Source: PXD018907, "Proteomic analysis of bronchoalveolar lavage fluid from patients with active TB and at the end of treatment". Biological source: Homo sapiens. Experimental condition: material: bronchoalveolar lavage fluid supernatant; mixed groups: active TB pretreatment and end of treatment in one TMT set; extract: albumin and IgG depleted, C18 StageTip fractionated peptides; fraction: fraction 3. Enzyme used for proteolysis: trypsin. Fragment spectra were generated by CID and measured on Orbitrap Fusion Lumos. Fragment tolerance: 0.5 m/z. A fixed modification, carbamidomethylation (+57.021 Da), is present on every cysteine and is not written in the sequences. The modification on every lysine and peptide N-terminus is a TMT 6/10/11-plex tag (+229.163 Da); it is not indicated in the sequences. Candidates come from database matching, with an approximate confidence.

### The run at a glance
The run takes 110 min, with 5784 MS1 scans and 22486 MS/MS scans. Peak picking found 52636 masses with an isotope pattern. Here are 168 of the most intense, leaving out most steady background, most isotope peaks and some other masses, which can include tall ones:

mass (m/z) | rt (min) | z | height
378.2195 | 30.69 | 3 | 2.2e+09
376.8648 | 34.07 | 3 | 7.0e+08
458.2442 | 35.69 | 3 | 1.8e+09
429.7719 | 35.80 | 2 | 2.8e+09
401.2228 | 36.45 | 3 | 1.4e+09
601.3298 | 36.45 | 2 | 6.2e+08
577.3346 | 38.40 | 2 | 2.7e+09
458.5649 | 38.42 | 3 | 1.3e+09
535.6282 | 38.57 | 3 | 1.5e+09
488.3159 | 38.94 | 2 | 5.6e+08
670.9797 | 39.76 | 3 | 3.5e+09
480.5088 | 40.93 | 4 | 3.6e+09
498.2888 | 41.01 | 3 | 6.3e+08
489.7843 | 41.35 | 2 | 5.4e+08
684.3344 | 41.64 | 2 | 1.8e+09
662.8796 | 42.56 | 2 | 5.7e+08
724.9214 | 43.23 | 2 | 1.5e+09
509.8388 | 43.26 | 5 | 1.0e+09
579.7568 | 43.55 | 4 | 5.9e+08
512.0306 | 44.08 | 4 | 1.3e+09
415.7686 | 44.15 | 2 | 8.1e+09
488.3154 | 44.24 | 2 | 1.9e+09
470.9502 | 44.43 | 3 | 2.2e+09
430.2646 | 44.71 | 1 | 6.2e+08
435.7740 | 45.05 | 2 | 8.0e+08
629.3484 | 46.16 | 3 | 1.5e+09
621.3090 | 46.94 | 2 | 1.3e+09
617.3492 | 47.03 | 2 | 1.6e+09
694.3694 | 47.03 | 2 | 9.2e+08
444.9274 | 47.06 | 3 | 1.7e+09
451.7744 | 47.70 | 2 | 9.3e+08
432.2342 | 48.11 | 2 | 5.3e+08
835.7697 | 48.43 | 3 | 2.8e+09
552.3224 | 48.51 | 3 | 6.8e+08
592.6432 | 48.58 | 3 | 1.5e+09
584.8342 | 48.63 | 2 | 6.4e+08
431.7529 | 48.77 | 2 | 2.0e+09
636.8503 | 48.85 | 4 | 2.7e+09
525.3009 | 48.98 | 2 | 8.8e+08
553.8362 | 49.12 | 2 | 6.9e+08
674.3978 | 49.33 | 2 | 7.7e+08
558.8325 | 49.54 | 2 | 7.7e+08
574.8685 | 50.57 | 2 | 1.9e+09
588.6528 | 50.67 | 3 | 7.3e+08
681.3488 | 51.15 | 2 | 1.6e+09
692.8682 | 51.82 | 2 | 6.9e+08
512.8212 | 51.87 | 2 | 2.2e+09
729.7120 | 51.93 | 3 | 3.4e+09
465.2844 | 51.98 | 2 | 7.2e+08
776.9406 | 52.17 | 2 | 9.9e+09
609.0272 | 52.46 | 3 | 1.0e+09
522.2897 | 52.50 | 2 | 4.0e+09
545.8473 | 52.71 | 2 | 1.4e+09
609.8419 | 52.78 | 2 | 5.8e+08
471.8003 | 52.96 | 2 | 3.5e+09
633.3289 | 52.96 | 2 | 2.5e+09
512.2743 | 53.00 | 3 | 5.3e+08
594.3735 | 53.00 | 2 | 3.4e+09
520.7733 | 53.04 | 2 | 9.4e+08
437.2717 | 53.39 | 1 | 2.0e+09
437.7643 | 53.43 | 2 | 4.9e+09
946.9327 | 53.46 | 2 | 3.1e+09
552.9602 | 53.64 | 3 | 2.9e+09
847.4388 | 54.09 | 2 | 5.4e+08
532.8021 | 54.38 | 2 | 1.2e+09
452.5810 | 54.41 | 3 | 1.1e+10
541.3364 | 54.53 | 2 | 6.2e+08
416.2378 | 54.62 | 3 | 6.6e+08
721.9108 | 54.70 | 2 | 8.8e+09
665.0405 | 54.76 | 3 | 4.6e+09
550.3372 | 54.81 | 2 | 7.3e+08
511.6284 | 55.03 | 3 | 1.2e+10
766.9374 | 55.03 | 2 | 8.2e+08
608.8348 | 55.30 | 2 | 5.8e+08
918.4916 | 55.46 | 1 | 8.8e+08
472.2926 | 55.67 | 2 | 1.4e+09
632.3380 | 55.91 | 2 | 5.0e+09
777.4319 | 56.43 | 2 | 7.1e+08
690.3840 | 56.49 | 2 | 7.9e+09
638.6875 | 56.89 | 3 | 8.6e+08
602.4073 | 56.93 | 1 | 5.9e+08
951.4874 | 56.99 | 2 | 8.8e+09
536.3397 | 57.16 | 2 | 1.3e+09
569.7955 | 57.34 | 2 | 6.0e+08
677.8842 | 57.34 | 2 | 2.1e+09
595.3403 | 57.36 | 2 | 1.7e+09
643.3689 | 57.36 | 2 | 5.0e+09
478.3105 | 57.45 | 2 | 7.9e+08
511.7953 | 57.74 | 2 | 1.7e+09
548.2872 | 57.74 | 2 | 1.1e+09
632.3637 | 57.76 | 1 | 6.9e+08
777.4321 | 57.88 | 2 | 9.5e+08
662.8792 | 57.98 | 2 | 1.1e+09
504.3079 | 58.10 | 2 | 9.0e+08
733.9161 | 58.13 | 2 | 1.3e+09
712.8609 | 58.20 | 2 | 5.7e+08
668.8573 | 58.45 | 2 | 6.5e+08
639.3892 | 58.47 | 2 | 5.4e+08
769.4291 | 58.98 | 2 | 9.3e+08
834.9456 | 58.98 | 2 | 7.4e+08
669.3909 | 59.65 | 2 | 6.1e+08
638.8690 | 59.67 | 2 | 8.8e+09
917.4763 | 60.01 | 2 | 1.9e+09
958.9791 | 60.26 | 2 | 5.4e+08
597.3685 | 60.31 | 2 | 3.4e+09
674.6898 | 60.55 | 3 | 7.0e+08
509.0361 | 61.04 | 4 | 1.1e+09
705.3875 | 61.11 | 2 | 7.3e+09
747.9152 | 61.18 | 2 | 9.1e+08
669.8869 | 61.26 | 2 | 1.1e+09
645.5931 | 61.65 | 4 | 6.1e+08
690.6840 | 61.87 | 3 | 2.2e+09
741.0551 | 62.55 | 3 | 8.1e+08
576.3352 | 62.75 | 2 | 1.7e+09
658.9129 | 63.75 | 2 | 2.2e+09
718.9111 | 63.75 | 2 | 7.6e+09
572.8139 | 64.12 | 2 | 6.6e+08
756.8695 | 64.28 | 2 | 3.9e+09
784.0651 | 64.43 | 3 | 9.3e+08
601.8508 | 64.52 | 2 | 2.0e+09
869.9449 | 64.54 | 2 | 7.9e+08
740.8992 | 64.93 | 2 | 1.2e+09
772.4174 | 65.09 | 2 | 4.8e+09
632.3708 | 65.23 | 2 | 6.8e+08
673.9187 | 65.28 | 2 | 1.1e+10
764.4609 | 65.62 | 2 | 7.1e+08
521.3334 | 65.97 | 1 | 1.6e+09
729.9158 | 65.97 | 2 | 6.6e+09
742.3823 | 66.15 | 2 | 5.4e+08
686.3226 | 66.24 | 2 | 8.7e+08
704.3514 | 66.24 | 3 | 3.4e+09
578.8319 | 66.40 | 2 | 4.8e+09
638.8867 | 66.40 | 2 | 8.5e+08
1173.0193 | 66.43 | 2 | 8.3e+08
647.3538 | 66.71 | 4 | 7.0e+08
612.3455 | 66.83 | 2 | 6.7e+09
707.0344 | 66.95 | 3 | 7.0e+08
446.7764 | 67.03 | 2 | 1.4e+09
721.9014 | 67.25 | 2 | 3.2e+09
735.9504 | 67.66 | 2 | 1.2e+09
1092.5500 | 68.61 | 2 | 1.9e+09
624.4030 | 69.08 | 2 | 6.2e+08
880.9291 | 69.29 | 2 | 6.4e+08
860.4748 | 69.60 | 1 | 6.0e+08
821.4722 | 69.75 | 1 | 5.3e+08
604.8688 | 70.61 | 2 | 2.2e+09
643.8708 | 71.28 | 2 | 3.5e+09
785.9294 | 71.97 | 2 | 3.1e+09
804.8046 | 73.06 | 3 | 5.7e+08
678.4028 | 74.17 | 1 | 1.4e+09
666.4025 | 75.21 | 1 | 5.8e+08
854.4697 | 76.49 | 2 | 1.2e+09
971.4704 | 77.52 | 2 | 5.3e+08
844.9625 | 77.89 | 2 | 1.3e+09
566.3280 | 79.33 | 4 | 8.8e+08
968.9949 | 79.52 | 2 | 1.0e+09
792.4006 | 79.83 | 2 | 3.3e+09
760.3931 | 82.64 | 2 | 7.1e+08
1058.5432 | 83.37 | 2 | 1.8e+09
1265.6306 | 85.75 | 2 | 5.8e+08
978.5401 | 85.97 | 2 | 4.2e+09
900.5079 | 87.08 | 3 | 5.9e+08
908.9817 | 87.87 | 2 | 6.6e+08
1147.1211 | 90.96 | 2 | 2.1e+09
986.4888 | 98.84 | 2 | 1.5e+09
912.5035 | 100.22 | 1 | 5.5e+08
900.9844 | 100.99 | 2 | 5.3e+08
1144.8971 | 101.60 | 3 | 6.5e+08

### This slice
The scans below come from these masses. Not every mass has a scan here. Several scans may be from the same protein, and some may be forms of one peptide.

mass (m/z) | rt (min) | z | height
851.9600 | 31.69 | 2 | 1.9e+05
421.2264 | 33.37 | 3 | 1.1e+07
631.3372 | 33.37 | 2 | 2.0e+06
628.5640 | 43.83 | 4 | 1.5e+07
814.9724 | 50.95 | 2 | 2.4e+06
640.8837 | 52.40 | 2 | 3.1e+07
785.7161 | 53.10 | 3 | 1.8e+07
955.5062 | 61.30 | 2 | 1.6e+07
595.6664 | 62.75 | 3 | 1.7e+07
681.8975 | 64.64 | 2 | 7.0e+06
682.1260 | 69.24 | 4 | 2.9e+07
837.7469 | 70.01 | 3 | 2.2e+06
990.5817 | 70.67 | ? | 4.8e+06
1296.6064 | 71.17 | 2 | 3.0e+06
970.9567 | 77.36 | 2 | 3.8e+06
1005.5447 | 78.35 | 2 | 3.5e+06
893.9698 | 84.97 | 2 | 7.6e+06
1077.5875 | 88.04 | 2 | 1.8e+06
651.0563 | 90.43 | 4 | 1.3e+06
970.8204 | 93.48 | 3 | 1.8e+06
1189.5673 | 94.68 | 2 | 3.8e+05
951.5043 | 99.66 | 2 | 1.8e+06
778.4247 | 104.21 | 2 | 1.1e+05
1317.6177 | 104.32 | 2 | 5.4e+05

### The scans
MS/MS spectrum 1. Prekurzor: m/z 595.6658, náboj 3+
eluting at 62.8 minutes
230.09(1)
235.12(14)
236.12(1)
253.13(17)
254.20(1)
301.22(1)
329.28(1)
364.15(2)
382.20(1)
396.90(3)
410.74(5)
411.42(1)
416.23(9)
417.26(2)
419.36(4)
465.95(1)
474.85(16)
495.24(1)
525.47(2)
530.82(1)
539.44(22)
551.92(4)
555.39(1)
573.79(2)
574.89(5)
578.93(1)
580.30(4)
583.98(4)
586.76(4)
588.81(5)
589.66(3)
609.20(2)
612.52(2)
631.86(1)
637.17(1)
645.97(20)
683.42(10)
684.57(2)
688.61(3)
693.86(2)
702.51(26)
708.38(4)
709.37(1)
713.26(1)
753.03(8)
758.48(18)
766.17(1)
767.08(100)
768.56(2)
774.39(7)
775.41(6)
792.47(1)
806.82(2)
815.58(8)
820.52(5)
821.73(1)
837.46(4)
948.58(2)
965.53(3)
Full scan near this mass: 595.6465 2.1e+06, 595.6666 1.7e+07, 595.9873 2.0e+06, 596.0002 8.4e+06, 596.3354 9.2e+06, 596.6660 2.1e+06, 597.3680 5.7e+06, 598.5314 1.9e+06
Interpreted peaks: 253.13 [y2+ +PH], 708.38 [y6+], 837.46 [y7+ +E], 419.36 [y7++], 965.53 [y8+ +Q], 551.92 [y9++ +H], 683.42 [b5+], 820.52 [b6+ +H], 948.58 [b7+ +Q], 474.85 [b7++], 539.44 [b8++ +E], 588.81 [b9++ +V], 645.97 [b10++ +N], 702.51 [b11++ +L], 767.08 [b12++ +E], 815.58 [b13++ +P], 235.12 [y2-H2O+], 684.57 [b5+ isotope], 709.37 [y6+ isotope]
Peptide call: VILGAHQEVNLEPH
Probability: 99%
Source protein: Plasminogen (PLG, P00747)

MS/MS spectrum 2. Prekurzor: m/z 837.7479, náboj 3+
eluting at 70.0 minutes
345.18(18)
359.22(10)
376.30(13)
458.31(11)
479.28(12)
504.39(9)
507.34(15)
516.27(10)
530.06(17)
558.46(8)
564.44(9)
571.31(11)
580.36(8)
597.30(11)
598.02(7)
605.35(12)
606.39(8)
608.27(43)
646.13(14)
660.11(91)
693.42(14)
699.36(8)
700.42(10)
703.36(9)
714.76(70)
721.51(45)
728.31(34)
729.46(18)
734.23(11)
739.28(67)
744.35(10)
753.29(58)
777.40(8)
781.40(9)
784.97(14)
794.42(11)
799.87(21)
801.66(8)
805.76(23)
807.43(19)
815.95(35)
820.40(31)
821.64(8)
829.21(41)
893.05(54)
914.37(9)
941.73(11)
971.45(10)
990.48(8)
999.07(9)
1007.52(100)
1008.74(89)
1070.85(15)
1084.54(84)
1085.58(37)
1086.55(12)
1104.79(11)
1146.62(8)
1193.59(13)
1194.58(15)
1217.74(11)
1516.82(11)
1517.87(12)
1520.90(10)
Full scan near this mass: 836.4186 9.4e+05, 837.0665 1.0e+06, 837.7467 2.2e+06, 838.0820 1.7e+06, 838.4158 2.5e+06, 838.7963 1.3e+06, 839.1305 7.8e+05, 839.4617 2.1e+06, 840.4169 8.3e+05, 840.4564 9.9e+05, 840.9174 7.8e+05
Interpreted peaks: 376.30 [y1+ +K], 781.40 [y4+ +YNQ], 1007.52 [y6+ +PE], 1193.59 [y7+ +W], 597.30 [y7++], 714.76 [y9++ +PH], 799.87 [y11++ +GL], 345.18 [b1+ +N[Deamidated]], 516.27 [b3+ +GN], 728.31 [b5+ +PN[Deamidated]], 914.37 [b7+ +GE], 971.45 [b8+ +G], 1084.54 [b9+ +L], 660.11 [b11++ +PH], 753.29 [b12++ +W], 801.66 [b13++ +P], 359.22 [y1-NH3+], 990.48 [y6-NH3+], 504.39 [y2+ or y6++], 744.35 [b12-NH3++ or b12-H2O++], 729.46 [b5+ isotope], 1085.58 [b9+ isotope]
Peptide call: N[Deamidated]GNPN[Deamidated]GEGLPHWPEYNQK
Probability: 90%
Could also be: NGN[Deamidated]PN[Deamidated]GEGLPHWPEYNQK (prob. 5%)
Source protein: Liver carboxylesterase 1 (CES1, P23141)

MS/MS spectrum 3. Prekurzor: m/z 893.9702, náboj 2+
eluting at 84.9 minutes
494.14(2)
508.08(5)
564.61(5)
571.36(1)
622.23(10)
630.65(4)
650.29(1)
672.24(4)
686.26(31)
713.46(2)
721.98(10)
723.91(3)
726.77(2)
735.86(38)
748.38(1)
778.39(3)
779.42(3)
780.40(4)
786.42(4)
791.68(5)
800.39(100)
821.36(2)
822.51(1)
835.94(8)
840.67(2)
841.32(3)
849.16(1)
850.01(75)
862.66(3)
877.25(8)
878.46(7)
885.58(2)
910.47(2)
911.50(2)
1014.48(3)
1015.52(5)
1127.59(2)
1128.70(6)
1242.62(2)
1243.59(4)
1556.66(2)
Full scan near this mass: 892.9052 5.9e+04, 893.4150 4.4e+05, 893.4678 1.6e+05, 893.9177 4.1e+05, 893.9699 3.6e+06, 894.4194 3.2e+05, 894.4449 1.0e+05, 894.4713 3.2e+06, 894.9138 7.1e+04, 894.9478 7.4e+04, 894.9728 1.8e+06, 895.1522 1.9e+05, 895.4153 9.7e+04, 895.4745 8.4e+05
Interpreted peaks: 650.29 [b3+ +AYW], 778.39 [b4+ +Q], 877.25 [b5+ +V], 1014.48 [b6+ +H], 1127.59 [b7+ +L], 1242.62 [b8+ +D], 686.26 [b9++ +Q], 735.86 [b10++ +V], 800.39 [b11++ +E], 622.23 [a3+]
Peptide call: AYWQVHLDQVEVA
Probability: 99%
Source protein: Cathepsin D (CTSD, P07339)

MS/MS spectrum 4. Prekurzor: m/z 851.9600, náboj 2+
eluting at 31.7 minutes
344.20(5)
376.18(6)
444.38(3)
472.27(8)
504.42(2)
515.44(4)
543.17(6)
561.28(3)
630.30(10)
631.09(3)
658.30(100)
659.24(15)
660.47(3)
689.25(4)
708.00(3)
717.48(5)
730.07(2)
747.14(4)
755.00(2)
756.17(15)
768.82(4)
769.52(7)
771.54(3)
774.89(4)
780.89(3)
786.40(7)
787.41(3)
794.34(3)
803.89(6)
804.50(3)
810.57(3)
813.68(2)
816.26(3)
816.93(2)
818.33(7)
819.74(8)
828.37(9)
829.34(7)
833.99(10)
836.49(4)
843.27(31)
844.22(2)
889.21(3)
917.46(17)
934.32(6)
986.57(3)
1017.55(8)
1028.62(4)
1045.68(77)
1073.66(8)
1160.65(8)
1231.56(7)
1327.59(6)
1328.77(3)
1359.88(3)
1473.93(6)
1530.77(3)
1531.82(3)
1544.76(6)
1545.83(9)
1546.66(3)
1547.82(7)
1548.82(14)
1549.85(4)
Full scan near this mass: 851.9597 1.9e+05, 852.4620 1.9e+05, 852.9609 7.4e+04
Interpreted peaks: 376.18 [y1+ +K], 504.42 [y2+ +Q], 561.28 [y3+ +G], 658.30 [y4+ +P], 786.40 [y5+ +Q], 986.57 [y7+ +EA], 1073.66 [y8+ +S], 1160.65 [y9+ +S], 1231.56 [y10+ +A], 344.20 [b1+ +N], 472.27 [b2+ +Q], 630.30 [b4+ +AS], 717.48 [b5+ +S], 917.46 [b7+ +EA], 1045.68 [b8+ +Q], 1327.59 [b11+ +PGQ], 769.52 [y5-NH3+], 828.37 [b6-H2O+], 444.38 [a2+], 689.25 [a5+], 818.33 [a6+], 843.27 [precursor-H2O++], 659.24 [y4+ isotope], 787.41 [y5+ isotope], 1328.77 [b11+ isotope]
Peptide call: NQASSEAQPGQK
Probability: 99%
Source protein: F-box only protein 6 (FBXO6, Q9NRD1)

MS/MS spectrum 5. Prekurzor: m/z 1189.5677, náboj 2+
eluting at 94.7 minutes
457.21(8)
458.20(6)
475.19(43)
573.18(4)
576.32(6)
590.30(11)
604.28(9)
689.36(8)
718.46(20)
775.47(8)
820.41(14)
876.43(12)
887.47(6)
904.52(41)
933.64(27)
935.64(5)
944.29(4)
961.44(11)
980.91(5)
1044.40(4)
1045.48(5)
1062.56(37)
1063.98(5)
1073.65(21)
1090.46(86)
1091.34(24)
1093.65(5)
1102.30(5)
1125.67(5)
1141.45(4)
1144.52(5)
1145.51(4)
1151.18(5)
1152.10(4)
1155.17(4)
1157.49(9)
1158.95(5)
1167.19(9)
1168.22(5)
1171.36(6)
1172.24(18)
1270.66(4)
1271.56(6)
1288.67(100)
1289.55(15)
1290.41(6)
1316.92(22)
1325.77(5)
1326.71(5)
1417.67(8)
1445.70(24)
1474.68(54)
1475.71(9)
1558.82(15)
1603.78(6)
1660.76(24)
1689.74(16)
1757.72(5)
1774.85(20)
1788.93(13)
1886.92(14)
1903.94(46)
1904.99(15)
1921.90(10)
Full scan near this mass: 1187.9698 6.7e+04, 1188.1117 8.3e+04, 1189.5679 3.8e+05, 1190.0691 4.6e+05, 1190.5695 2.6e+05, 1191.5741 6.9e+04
Interpreted peaks: 475.19 [y3+ +NWR], 590.30 [y4+ +D], 689.36 [y5+ +V], 820.41 [y6+ +M], 1062.56 [y8+ +EL], 1288.67 [y10+ +PE], 1417.67 [y11+ +E], 1474.68 [y12+ +G], 1603.78 [y13+ +E], 1660.76 [y14+ +G], 1774.85 [y15+ +N], 1921.90 [y16+ +F], 604.28 [b3+ +LNF], 718.46 [b4+ +N], 775.47 [b5+ +G], 904.52 [b6+ +E], 1090.46 [b8+ +GE], 1445.70 [b11+ +PEE], 1558.82 [b12+ +L], 1689.74 [b13+ +M], 1788.93 [b14+ +V], 1903.94 [b15+ +D], 1045.48 [y8-NH3+], 1270.66 [y10-H2O+], 1271.56 [y10-NH3+], 1757.72 [y15-NH3+], 887.47 [b6-NH3+], 1073.65 [b8-NH3+], 1886.92 [b15-NH3+], 576.32 [a3+], 876.43 [a6+], 457.21 [b2+ or y3-H2O+], 933.64 [y7+ or a7+], 961.44 [y16++ or b7+], 1091.34 [b8+ isotope], 1289.55 [y10+ isotope], 1475.71 [y12+ isotope], 1904.99 [b15+ isotope]
Peptide call: LNFNGEGEPEELMVDNWR
Probability: 99%
Source protein: Carbonic anhydrase 2 (CA2, P00918)

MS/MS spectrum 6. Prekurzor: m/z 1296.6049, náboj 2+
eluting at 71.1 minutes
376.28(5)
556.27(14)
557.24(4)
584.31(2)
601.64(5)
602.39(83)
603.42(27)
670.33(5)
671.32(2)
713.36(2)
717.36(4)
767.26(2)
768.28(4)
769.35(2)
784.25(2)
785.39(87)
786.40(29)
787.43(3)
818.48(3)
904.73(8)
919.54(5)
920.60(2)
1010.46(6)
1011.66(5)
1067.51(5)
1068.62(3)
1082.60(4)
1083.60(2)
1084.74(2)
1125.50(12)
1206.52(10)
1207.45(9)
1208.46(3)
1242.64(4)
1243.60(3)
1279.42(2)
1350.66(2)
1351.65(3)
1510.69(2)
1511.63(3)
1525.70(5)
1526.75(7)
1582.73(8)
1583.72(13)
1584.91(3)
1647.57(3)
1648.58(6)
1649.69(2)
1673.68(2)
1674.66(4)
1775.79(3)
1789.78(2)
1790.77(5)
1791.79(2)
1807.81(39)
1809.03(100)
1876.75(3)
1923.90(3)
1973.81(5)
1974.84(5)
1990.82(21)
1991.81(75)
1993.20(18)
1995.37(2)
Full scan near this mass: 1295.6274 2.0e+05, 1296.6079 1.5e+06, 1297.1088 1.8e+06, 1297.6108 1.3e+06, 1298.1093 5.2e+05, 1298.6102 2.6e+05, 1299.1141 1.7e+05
Interpreted peaks: 376.28 [y1+ +K], 602.39 [y3+ +PE], 717.36 [y4+ +D], 818.48 [y5+ +T], 919.54 [y6+ +T], 1082.60 [y7+ +Y], 1242.64 [y8+ +C], 1525.70 [y10+ +PW], 1582.73 [y11+ +G], 1807.81 [y13+ +PQ], 1125.50 [y17++], 556.27 [b3+ +NPD], 670.33 [b4+ +N], 785.39 [b5+ +D], 1010.46 [b7+ +PQ], 1067.51 [b8+ +G], 1350.66 [b10+ +PW], 1510.69 [b11+ +C], 1673.68 [b12+ +Y], 1990.82 [b15+ +TTD], 584.31 [y3-H2O+], 1789.78 [y13-H2O+], 1790.77 [y13-NH3+], 767.26 [b5-H2O+], 768.28 [b5-NH3+], 1973.81 [b15-NH3+], 557.24 [b3+ isotope], 603.42 [y3+ isotope], 671.32 [b4+ isotope], 769.35 [b5-NH3+ isotope], 786.40 [b5+ isotope], 920.60 [y6+ isotope], 1011.66 [b7+ isotope], 1068.62 [b8+ isotope], 1083.60 [y7+ isotope], 1243.60 [y8+ isotope], 1791.79 [y13-NH3+ isotope], 1974.84 [b15-NH3+ isotope]
Peptide call: NPDNDPQGPWCYTTDPEK
Probability: 99%
Source protein: Plasminogen (PLG, P00747)

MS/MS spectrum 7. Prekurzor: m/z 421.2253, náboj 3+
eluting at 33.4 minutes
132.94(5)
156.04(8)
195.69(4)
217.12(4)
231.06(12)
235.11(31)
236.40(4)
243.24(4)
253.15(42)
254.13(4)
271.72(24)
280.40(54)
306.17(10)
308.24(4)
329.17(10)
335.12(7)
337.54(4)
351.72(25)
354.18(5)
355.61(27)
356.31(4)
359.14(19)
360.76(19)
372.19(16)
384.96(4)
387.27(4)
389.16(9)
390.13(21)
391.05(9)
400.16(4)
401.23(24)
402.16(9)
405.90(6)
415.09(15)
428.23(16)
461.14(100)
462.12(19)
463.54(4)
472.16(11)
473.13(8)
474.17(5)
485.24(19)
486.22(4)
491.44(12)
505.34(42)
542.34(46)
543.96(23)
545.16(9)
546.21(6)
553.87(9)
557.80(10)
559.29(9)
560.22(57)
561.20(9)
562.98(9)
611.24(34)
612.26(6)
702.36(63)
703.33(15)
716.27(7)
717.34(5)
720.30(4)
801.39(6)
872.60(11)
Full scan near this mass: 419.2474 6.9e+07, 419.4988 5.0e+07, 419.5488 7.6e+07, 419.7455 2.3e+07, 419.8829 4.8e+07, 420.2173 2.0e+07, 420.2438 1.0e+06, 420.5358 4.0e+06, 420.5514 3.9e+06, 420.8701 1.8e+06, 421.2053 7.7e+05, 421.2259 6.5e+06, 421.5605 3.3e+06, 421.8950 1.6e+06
Interpreted peaks: 156.04 [y1+ +H], 253.15 [y2+ +P], 390.13 [y3+ +H], 195.69 [y3++], 461.14 [y4+ +A], 231.06 [y4++], 560.22 [y5+ +V], 280.40 [y5++], 720.30 [y6+ +C], 360.76 [y6++], 389.16 [y7++ +G], 329.17 [b1+ +V], 428.23 [b2+ +V], 485.24 [b3+ +G], 542.34 [b4+ +G], 702.36 [b5+ +C], 351.72 [b5++], 801.39 [b6+ +V], 401.23 [b6++], 505.34 [b8++ +AH], 553.87 [b9++ +P], 235.11 [y2-H2O+], 372.19 [y3-H2O+], 400.16 [a2+], 462.12 [y4+ isotope], 486.22 [b3+ isotope], 561.20 [y5+ isotope], 703.33 [b5+ isotope]
Peptide call: VVGGCVAHPH
Probability: 99%
Source protein: Plasminogen (PLG, P00747)

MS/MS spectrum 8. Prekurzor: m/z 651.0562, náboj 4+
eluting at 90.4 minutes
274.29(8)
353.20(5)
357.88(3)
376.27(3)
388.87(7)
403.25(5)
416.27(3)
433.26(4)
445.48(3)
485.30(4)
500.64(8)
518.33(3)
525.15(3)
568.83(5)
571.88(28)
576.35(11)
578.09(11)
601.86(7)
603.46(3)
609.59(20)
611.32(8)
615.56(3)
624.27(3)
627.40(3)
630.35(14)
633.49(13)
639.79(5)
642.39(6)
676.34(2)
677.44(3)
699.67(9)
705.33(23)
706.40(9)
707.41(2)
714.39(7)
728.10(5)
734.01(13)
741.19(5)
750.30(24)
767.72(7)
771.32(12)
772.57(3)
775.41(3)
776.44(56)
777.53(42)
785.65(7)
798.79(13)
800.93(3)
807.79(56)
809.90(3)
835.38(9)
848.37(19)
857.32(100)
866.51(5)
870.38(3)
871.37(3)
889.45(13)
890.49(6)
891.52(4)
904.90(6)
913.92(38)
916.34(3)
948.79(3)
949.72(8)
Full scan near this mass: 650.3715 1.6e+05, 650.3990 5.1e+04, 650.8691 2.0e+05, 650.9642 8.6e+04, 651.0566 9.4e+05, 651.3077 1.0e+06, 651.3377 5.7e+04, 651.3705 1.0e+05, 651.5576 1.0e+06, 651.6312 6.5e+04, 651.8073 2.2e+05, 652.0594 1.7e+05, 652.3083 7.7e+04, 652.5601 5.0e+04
Interpreted peaks: -
Peptide call: no peptide assigned

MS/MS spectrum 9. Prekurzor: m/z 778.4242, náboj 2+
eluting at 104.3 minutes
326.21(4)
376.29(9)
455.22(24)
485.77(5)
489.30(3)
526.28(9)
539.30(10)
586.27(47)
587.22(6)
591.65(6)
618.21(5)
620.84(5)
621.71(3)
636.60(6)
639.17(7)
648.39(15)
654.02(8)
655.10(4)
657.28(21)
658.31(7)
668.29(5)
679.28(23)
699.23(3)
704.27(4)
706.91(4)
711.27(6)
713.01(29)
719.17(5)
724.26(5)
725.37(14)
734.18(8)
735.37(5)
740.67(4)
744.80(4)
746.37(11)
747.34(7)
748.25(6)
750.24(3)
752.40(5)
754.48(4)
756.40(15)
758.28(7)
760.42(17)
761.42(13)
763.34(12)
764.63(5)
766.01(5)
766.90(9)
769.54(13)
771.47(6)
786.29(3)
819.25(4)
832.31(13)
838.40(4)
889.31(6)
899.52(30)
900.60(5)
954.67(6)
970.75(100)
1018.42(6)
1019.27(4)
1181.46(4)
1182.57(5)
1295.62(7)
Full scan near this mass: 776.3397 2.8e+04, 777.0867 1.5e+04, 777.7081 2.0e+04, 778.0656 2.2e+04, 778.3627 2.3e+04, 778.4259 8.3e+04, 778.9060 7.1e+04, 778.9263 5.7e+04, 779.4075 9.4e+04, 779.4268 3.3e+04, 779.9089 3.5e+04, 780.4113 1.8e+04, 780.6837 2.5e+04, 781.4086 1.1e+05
Interpreted peaks: 489.30 [y4+], 586.27 [y5+ +P], 657.28 [y6+ +A], 658.31 [b4+], 771.47 [b5+ +L], 899.52 [b6+ +Q], 1182.57 [b9+ +APD], 1295.62 [b10+ +L], 455.22 [b2-NH3+], 769.54 [precursor-H2O++], 587.22 [y5+ isotope], 900.60 [b6+ isotope]
Peptide call: LEGELQAPDLEL
Probability: 99%
Source protein: Neuroblast differentiation-associated protein AHNAK (AHNAK, Q09666)

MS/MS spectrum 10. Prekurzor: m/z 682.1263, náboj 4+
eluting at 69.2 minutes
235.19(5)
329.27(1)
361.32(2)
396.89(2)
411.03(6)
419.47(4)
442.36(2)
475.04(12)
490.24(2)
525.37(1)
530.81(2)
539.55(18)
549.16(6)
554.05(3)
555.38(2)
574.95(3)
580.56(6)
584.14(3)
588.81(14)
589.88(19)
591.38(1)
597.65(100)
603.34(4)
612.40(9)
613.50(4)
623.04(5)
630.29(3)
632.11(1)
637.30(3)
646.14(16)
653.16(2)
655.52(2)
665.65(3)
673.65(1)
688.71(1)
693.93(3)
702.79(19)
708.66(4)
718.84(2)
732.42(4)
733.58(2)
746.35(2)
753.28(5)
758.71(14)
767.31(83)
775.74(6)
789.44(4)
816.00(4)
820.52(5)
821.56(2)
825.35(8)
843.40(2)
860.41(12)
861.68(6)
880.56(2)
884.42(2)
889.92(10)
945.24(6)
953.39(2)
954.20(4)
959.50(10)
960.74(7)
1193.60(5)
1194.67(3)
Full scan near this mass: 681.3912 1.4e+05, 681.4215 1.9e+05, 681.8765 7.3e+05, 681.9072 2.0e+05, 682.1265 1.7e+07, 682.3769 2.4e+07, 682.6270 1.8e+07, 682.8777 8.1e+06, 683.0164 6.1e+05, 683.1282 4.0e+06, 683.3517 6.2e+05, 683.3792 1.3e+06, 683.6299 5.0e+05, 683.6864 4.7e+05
Relative to scan 1, the neutral mass is about 940.50 Da heavier. Shared peaks include scan 1's b6+, b7++, b8++, b9++, b10++ and b12++. Shifted by that mass, divided by the ion's charge: that scan's y2+ to 1193.60 (y10+ here), y7++ to 889.92 (y15++ here).
Interpreted peaks: 361.32 [y3+ +VSR], 603.34 [y5+ +IE], 732.42 [y6+ +E], 860.41 [y7+ +Q], 959.50 [y8+ +V], 1193.60 [y10+ +PH], 597.65 [y10++], 825.35 [y14++], 889.92 [y15++ +E], 953.39 [y16++ +Q], 555.38 [b3+ +VIL], 612.40 [b4+ +G], 820.52 [b6+ +AH], 475.04 [b7++ +Q], 539.55 [b8++ +E], 588.81 [b9++ +V], 646.14 [b10++ +N], 767.31 [b12++ +LE], 589.88 [b14+++ +PH], 758.71 [b12-NH3++], 613.50 [b4+ isotope], 733.58 [y6+ isotope], 821.56 [b6+ isotope], 1194.67 [y10+ isotope]
Peptide call: VILGAHQEVNLEPHVQEIEVSR
Probability: 99%
Source protein: Plasminogen (PLG, P00747)

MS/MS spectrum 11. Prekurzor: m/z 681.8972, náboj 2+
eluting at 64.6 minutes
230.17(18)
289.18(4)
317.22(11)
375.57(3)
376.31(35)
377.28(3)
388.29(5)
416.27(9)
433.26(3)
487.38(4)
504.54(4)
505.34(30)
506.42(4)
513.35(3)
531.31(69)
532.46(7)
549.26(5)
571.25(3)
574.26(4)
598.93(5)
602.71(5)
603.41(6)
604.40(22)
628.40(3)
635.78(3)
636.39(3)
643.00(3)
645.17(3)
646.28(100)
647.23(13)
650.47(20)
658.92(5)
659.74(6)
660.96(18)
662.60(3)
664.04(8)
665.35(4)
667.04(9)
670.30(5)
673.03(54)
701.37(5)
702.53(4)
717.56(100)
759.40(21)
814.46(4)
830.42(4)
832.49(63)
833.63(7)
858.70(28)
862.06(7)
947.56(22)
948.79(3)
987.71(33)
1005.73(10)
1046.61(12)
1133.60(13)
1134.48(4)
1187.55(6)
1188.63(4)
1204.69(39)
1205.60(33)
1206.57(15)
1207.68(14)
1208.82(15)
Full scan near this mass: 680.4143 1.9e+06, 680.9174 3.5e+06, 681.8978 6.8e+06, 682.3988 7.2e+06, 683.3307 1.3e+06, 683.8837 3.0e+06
Interpreted peaks: 376.31 [y1+ +K], 505.34 [y2+ +E], 604.40 [y3+ +V], 717.56 [y4+ +L], 832.49 [y5+ +D], 947.56 [y6+ +D], 1046.61 [y7+ +V], 317.22 [b1+ +S], 416.27 [b2+ +V], 531.31 [b3+ +D], 646.28 [b4+ +D], 759.40 [b5+ +L], 987.71 [b7+ +VE], 487.38 [y2-H2O+], 814.46 [y5-H2O+], 513.35 [b3-H2O+], 628.40 [b4-H2O+], 289.18 [a1+], 388.29 [a2+], 673.03 [precursor-H2O++], 377.28 [y1+ isotope], 506.42 [y2+ isotope], 532.46 [b3+ isotope], 647.23 [b4+ isotope], 833.63 [y5+ isotope]
Peptide call: SVDDLVEK
Probability: 99%
Source protein: N-acetylglucosamine-6-sulfatase (GNS, P15586)

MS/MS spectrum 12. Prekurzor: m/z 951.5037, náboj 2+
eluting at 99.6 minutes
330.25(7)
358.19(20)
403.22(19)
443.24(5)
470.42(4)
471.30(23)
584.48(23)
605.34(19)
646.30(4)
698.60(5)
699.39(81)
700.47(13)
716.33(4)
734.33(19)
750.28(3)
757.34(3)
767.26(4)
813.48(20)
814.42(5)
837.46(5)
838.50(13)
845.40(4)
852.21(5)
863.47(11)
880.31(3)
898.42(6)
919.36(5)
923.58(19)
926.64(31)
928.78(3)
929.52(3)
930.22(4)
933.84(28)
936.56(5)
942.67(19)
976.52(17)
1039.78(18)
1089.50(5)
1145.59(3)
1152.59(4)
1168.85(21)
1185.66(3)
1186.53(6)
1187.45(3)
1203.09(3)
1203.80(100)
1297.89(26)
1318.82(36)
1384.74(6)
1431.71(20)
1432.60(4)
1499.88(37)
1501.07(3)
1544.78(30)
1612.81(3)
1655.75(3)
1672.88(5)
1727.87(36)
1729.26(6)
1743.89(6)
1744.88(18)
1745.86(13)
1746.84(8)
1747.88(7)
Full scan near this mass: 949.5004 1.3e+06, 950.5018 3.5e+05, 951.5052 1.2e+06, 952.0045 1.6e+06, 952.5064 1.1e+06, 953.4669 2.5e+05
Interpreted peaks: 403.22 [y3+ +IDR], 605.34 [y5+ +SD], 734.33 [y6+ +E], 863.47 [y7+ +E], 976.52 [y8+ +L], 1089.50 [y9+ +I], 1203.80 [y10+ +N], 1318.82 [y11+ +D], 1431.71 [y12+ +I], 1544.78 [y13+ +L], 358.19 [b1+ +Q], 471.30 [b2+ +L], 584.48 [b3+ +I], 699.39 [b4+ +D], 813.48 [b5+ +N], 926.64 [b6+ +I], 1039.78 [b7+ +L], 1168.85 [b8+ +E], 1297.89 [b9+ +E], 1384.74 [b10+ +S], 1499.88 [b11+ +D], 1612.81 [b12+ +I], 1727.87 [b13+ +D], 845.40 [y7-H2O+], 1185.66 [y10-H2O+], 1186.53 [y10-NH3+], 330.25 [a1+], 443.24 [a2+], 942.67 [precursor-H2O++], 700.47 [b4+ isotope], 814.42 [b5+ isotope], 1187.45 [y10-NH3+ isotope], 1432.60 [y12+ isotope], 1501.07 [b11+ isotope]
Peptide call: QLIDNILEESDIDR
Probability: 99%
Source protein: Calcium and integrin-binding protein 1 (CIB1, Q99828)

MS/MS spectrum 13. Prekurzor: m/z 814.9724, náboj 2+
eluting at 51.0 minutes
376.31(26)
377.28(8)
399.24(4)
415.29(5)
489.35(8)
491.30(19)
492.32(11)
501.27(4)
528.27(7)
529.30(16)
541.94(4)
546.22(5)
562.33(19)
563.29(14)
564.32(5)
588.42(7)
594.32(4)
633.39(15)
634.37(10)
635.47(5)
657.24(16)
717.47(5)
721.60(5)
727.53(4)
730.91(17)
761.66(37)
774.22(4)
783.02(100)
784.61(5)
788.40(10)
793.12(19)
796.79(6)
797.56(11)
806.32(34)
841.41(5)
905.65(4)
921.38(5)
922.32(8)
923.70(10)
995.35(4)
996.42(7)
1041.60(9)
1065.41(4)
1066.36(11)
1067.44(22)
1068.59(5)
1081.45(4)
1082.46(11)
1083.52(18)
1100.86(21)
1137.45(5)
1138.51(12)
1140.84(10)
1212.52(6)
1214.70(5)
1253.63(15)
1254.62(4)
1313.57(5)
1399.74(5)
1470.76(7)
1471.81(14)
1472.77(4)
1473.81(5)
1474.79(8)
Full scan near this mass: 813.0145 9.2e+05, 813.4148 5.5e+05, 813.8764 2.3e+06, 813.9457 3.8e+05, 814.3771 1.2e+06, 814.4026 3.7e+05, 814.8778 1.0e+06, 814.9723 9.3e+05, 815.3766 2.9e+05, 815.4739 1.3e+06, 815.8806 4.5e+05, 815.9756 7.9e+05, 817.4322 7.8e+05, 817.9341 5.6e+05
Interpreted peaks: 376.31 [y1+ +K], 489.35 [y2+ +L], 588.42 [y3+ +V], 717.47 [y4+ +E], 788.40 [y5+ +A], 1214.70 [y9+], 415.29 [b2+ +GQ], 529.30 [b3+ +N], 727.53 [b5+ +PT], 841.41 [b6+ +N], 1041.60 [b8+ +AE], 1253.63 [b10+ +VL], 501.27 [a3+], 806.32 [precursor-H2O++], 377.28 [y1+ isotope], 1254.62 [b10+ isotope]
Peptide call: GQNPTNAEVLK
Probability: 99%
Source protein: Myosin light polypeptide 6 (MYL6, P60660) (or a close relative)

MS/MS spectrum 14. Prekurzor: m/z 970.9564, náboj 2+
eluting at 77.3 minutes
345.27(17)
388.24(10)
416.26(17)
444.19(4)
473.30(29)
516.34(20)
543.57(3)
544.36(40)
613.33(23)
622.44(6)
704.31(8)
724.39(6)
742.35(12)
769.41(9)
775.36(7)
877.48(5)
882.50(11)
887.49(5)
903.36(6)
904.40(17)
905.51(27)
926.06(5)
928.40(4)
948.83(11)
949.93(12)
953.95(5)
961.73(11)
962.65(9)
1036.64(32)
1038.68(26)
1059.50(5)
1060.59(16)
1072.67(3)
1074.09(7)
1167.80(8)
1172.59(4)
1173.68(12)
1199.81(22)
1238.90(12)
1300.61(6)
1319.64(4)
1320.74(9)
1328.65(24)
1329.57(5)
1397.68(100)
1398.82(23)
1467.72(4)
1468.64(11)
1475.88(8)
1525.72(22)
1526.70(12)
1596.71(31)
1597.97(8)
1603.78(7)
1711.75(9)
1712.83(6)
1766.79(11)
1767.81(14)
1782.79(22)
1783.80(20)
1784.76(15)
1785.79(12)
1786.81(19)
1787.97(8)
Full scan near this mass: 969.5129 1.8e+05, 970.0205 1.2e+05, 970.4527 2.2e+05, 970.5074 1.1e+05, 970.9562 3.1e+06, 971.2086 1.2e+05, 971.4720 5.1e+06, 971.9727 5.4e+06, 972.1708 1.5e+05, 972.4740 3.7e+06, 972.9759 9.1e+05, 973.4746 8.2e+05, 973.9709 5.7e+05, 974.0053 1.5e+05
Interpreted peaks: 613.33 [y4+], 1397.68 [y10+], 1468.64 [y11+ +A], 1525.72 [y12+ +G], 1596.71 [y13+ +A], 345.27 [b1+ +D], 416.26 [b2+ +A], 473.30 [b3+ +G], 544.36 [b4+ +A], 1328.65 [b10+], 1475.88 [b11+ +F], 1603.78 [b12+ +Q], 1766.79 [b13+ +Y], 388.24 [a2+], 516.34 [a4+], 877.48 [a7+], 742.35 [y5+ or b6+], 905.51 [y6+ or b7+], 1036.64 [y7+ or b8+], 1329.57 [b10+ isotope], 1398.82 [y10+ isotope], 1526.70 [y12+ isotope], 1767.81 [b13+ isotope]
Peptide call: DAGAPTYMYEFQYR
Probability: 99%
Source protein: Liver carboxylesterase 1 (CES1, P23141)

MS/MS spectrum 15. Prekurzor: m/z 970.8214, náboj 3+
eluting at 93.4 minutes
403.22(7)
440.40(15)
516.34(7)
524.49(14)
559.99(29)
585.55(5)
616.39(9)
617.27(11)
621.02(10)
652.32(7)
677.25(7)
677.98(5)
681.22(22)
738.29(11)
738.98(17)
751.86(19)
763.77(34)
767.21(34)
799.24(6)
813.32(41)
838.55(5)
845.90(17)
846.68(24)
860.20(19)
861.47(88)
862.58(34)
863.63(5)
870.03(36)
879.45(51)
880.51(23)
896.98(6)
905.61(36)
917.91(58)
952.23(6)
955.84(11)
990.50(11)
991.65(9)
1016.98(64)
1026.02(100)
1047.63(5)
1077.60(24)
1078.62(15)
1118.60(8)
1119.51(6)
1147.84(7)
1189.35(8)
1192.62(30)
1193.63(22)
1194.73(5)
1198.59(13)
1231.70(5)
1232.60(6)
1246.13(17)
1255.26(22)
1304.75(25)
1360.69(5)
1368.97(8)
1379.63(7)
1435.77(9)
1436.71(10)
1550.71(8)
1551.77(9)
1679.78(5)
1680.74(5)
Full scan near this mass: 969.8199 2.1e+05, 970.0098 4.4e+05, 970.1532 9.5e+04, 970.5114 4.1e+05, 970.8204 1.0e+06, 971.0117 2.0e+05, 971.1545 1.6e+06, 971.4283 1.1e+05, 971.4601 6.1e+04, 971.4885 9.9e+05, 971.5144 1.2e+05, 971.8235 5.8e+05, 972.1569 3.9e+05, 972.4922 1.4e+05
Interpreted peaks: 403.22 [y3+ +VER], 516.34 [y4+ +L], 617.27 [y5+ +T], 861.47 [y7+ +PF], 990.50 [y8+ +E], 1077.60 [y9+ +S], 1192.62 [y10+ +D], 1435.77 [y12+ +GW], 1550.71 [y13+ +D], 1679.78 [y14+ +E], 896.98 [y15++ +L], 1016.98 [y18++ +PAA], 652.32 [b4+], 879.45 [b6+ +VQ], 440.40 [b6++], 1047.63 [b8+ +PA], 524.49 [b8++], 1118.60 [b9+ +A], 559.99 [b9++], 1231.70 [b10+ +L], 616.39 [b10++], 681.22 [b11++ +E], 738.29 [b12++ +D], 767.21 [b13++ +G], 860.20 [b14++ +W], 917.91 [b15++ +D], 1147.84 [b19++], 1368.97 [b23++], 952.23 [b16-H2O++], 1189.35 [b20-H2O++], 862.58 [y7+ isotope], 880.51 [b6+ isotope], 991.65 [y8+ isotope], 1078.62 [y9+ isotope], 1119.51 [b9+ isotope], 1193.63 [y10+ isotope], 1436.71 [y12+ isotope], 1551.77 [y13+ isotope], 1680.74 [y14+ isotope]
Peptide call: GHLDVQPAALEDGWDSEPFTLVER
Probability: 99%
Source protein: Cytosolic non-specific dipeptidase (CNDP2, Q96KP4)

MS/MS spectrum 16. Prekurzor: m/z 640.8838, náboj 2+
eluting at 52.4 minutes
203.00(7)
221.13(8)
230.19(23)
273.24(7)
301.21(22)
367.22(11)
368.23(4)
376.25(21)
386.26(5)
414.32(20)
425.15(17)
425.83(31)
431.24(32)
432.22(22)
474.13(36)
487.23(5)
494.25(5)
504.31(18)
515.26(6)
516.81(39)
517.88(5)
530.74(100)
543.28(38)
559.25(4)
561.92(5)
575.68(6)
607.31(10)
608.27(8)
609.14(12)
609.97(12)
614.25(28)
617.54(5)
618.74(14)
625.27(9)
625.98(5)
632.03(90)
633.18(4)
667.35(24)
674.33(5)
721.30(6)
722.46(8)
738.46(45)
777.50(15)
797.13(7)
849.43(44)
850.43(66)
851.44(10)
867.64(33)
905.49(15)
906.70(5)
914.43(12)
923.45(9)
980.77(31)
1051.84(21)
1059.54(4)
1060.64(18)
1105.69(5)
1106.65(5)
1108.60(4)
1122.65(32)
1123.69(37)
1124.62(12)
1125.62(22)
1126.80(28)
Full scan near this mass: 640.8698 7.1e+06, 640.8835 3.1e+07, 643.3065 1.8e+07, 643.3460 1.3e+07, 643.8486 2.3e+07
Interpreted peaks: 376.25 [y1+ +K], 504.31 [y2+ +Q], 667.35 [y3+ +Y], 738.46 [y4+ +A], 867.64 [y5+ +E], 301.21 [b1+ +A], 414.32 [b2+ +L], 543.28 [b3+ +E], 614.25 [b4+ +A], 777.50 [b5+ +Y], 905.49 [b6+ +Q], 487.23 [y2-NH3+], 850.43 [y5-NH3+], 273.24 [a1+], 386.26 [a2+], 515.26 [a3+], 632.03 [precursor-H2O++], 851.44 [y5-NH3+ isotope]
Peptide call: ALEAYQK
Probability: 99%
Source protein: Cytosolic non-specific dipeptidase (CNDP2, Q96KP4)

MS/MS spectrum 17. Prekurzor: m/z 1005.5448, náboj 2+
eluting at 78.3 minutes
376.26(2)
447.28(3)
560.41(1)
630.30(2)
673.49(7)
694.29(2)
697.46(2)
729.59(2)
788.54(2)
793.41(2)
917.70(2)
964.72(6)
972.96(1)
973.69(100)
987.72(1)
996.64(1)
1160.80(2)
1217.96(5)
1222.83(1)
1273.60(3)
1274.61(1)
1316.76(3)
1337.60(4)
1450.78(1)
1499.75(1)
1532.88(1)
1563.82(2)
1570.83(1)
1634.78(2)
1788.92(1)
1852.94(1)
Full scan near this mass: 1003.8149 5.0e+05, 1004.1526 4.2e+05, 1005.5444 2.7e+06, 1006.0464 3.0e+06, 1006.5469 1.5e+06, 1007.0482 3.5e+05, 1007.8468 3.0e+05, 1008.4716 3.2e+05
Interpreted peaks: 376.26 [y1+ +K], 447.28 [y2+ +A], 560.41 [y3+ +I], 673.49 [y4+ +L], 788.54 [y5+ +D], 1316.76 [y11+], 793.41 [b5+], 1337.60 [b11+], 1450.78 [b12+ +L], 1563.82 [b13+ +I], 1634.78 [b14+ +A]
Peptide call: TM[Oxidation]SEVGGSVEDLIAK
Probability: 99%
Source protein: Cathepsin D (CTSD, P07339)

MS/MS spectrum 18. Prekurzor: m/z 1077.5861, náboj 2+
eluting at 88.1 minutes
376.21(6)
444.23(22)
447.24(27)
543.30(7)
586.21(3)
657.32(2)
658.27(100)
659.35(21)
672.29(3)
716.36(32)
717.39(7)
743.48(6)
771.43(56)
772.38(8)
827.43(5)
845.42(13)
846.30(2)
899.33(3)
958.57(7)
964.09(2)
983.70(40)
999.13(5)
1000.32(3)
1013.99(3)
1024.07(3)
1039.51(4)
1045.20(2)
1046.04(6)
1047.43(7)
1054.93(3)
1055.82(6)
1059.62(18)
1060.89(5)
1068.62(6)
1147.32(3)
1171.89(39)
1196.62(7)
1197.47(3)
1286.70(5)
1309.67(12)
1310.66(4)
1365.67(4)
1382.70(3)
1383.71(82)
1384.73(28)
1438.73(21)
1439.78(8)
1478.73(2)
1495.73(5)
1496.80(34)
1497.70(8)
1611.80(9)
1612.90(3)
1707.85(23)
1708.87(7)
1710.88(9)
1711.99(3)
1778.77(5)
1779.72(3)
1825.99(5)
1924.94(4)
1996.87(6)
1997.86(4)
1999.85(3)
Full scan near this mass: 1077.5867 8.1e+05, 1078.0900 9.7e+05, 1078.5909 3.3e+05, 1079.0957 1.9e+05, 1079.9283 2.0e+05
Interpreted peaks: 376.21 [y1+ +K], 447.24 [y2+ +A], 659.35 [y4+ +PD], 716.36 [y5+ +G], 845.42 [y6+ +E], 958.57 [y7+ +I], 586.21 [y9++ +VN], 1286.70 [y10+ +D], 1383.71 [y11+ +P], 1496.80 [y12+ +I], 1611.80 [y13+ +D], 1710.88 [y14+ +V], 1825.99 [y15+ +D], 444.23 [b2+ +VD], 543.30 [b3+ +V], 658.27 [b4+ +D], 771.43 [b5+ +I], 983.70 [b7+ +PD], 1196.62 [b9+ +VN], 1309.67 [b10+ +I], 1438.73 [b11+ +E], 1495.73 [b12+ +G], 1707.85 [b14+ +PD], 1778.77 [b15+ +A], 827.43 [y6-H2O+], 1365.67 [y11-H2O+], 743.48 [a5+], 1068.62 [precursor-H2O++], 717.39 [y5+ isotope], 772.38 [b5+ isotope], 846.30 [y6+ isotope], 1197.47 [b9+ isotope], 1310.66 [b10+ isotope], 1384.73 [y11+ isotope], 1439.78 [b11+ isotope], 1497.70 [y12+ isotope], 1612.90 [y13+ isotope], 1708.87 [b14+ isotope], 1711.99 [y14+ isotope], 1779.72 [b15+ isotope]
Peptide call: VDVDIPDVNIEGPDAK
Probability: 99%
Source protein: Neuroblast differentiation-associated protein AHNAK (AHNAK, Q09666)

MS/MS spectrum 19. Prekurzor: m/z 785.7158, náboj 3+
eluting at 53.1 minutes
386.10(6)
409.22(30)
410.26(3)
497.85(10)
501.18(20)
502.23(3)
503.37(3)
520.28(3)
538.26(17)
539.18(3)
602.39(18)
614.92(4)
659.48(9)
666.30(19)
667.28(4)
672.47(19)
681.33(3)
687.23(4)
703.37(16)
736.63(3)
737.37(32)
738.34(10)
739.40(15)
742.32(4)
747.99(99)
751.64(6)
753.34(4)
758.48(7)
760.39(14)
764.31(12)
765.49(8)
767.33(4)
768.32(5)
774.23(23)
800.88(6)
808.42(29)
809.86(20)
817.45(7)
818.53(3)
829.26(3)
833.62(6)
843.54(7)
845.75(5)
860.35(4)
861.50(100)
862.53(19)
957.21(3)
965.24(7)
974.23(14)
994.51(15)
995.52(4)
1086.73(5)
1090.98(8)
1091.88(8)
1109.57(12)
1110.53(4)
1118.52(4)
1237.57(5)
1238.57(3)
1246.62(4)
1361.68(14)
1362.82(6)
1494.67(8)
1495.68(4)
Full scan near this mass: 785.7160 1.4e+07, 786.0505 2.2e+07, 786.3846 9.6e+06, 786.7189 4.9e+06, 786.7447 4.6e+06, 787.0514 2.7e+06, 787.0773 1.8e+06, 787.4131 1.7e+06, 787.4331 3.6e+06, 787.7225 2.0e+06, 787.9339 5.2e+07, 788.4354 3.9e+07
Interpreted peaks: 409.22 [y3+ +PHR], 538.26 [y4+ +E], 666.30 [y5+ +Q], 737.37 [y6+ +A], 808.42 [y7+ +A], 994.51 [y8+ +W], 497.85 [y8++], 1109.57 [y9+ +D], 1237.57 [y10+ +Q], 1494.67 [y12+ +PC], 747.99 [y12++], 602.39 [b4+], 703.37 [b5+ +T], 760.39 [b6+ +G], 861.50 [b7+ +T], 1118.52 [b9+ +PC], 1246.62 [b10+ +Q], 1361.68 [b11+ +D], 681.33 [b11++], 774.23 [b12++ +W], 809.86 [b13++ +A], 974.23 [b16++ +AQE], 1090.98 [b18++ +PH], 520.28 [y4-H2O+], 843.54 [b7-H2O+], 614.92 [b10-H2O++], 672.47 [b11-H2O++], 800.88 [b13-H2O++], 410.26 [y3+ isotope], 539.18 [y4+ isotope], 667.28 [y5+ isotope], 738.34 [y6+ isotope], 862.53 [b7+ isotope], 995.52 [y8+ isotope], 1110.53 [y9+ isotope], 1238.57 [y10+ isotope], 1362.82 [b11+ isotope], 1495.68 [y12+ isotope]
Peptide call: ATTVTGTPCQDWAAQEPHR
Probability: 99%
Source protein: Plasminogen (PLG, P00747)

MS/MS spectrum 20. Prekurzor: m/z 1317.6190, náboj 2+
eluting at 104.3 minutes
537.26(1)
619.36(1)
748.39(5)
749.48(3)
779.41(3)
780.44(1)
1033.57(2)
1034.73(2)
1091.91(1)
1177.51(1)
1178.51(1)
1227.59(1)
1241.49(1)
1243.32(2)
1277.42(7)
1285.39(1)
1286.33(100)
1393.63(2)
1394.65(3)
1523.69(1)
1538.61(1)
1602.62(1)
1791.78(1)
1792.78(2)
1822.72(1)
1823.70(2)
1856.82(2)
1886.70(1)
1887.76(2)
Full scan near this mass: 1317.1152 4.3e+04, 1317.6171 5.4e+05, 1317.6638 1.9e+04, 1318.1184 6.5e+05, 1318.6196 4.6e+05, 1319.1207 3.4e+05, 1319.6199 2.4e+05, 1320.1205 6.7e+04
Interpreted peaks: 619.36 [y5+], 748.39 [y6+ +E], 1033.57 [y9+ +GLD], 537.26 [b2+ +FC], 779.41 [b4+ +LE], 1241.49 [b8+], 1886.70 [b15+], 749.48 [y6+ isotope], 780.44 [b4+ isotope]
Peptide call: FCLEGM[Oxidation]EESGSEGLDELIFAR
Probability: 90%
Source protein: Cytosolic non-specific dipeptidase (CNDP2, Q96KP4)

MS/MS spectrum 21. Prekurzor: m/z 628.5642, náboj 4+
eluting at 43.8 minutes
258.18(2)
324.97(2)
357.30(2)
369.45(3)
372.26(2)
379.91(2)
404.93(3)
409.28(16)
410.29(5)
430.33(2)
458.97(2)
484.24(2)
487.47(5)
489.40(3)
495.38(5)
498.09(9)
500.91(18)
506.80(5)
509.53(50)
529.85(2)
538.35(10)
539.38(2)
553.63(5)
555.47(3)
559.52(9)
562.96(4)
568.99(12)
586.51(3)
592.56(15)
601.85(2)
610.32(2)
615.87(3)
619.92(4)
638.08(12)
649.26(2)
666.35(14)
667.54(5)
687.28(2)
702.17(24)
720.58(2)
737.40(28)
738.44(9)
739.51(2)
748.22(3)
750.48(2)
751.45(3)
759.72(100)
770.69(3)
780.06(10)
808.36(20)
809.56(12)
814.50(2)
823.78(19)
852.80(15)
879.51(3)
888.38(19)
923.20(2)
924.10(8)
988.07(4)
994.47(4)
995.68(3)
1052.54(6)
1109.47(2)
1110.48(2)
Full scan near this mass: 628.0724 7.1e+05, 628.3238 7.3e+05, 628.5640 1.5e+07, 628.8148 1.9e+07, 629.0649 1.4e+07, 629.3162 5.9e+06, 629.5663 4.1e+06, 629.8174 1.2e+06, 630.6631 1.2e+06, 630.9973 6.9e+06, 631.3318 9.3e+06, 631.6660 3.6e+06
Against scan 19, this peptide measures about 156.10 Da heavier. Recurring here: that scan's y3+, y4+, y5+, y6+, y7+, y8+, y8++ and y9+. Shifted by that mass, divided by the ion's charge: scan 19's b11++ to 759.72 (b12++ here), b13++ to 888.38 (b14++ here).
Interpreted peaks: 409.28 [y3+ +PHR], 538.35 [y4+ +E], 666.35 [y5+ +Q], 737.40 [y6+ +A], 808.36 [y7+ +A], 404.93 [y7++], 994.47 [y8+ +W], 498.09 [y8++], 1109.47 [y9+ +D], 555.47 [y9++], 430.33 [b6++], 458.97 [b7++ +G], 509.53 [b8++ +T], 638.08 [b10++ +PC], 702.17 [b11++ +Q], 759.72 [b12++ +D], 852.80 [b13++ +W], 888.38 [b14++ +A], 780.06 [b19+++], 750.48 [b12-H2O++], 410.29 [y3+ isotope], 539.38 [y4+ isotope], 667.54 [y5+ isotope], 738.44 [y6+ isotope]
Peptide call: RATTVTGTPCQDWAAQEPHR
Probability: 99%
Source protein: Plasminogen (PLG, P00747)

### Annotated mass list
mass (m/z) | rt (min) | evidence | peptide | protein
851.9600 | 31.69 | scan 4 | NQASSEAQPGQK | FBXO6
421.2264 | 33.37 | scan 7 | VVGGCVAHPH | PLG
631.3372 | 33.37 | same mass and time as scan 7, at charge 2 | VVGGCVAHPH | PLG
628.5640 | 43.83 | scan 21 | RATTVTGTPCQDWAAQEPHR | PLG
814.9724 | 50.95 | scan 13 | GQNPTNAEVLK | MYL6 (or a close relative)
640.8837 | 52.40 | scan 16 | ALEAYQK | CNDP2
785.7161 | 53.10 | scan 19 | ATTVTGTPCQDWAAQEPHR | PLG
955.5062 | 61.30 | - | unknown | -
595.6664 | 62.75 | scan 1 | VILGAHQEVNLEPH | PLG
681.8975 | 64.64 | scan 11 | SVDDLVEK | GNS
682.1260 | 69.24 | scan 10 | VILGAHQEVNLEPHVQEIEVSR | PLG
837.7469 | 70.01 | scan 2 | N[Deamidated]GNPN[Deamidated]GEGLPHWPEYNQK (site uncertain) | CES1
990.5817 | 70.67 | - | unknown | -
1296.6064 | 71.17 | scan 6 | NPDNDPQGPWCYTTDPEK | PLG
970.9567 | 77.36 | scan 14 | DAGAPTYMYEFQYR | CES1
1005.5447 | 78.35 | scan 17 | TM[Oxidation]SEVGGSVEDLIAK | CTSD
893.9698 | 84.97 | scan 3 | AYWQVHLDQVEVA | CTSD
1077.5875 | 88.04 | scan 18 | VDVDIPDVNIEGPDAK | AHNAK
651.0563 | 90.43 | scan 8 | unknown | -
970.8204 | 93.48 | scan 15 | GHLDVQPAALEDGWDSEPFTLVER | CNDP2
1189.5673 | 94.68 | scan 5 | LNFNGEGEPEELMVDNWR | CA2
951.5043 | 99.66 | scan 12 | QLIDNILEESDIDR | CIB1
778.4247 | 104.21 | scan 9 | LEGELQAPDLEL | AHNAK
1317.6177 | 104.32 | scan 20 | FCLEGM[Oxidation]EESGSEGLDELIFAR | CNDP2

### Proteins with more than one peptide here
- Scans 1, 6, 7, 10, 19 and 21: 6 peptides of Plasminogen (PLG, P00747). These scans cover residues 154-171, 493-512, 581-590 and 635-656 of its 810 residues.
- Scans 2 and 14: 2 peptides of Liver carboxylesterase 1 (CES1, P23141). These scans cover residues 439-452 and 506-523 of its 567 residues.
- Scans 3 and 17: 2 peptides of Cathepsin D (CTSD, P07339). These scans cover residues 35-49 and 268-280 of its 412 residues.
- Scans 9 and 18: 2 peptides of Neuroblast differentiation-associated protein AHNAK (AHNAK, Q09666). These scans cover residues 4816-4831 and 5113-5124 of its 5890 residues.
- Scans 15, 16 and 20: 3 peptides of Cytosolic non-specific dipeptidase (CNDP2, Q96KP4). These scans cover residues 98-121, 143-149 and 160-180 of its 475 residues.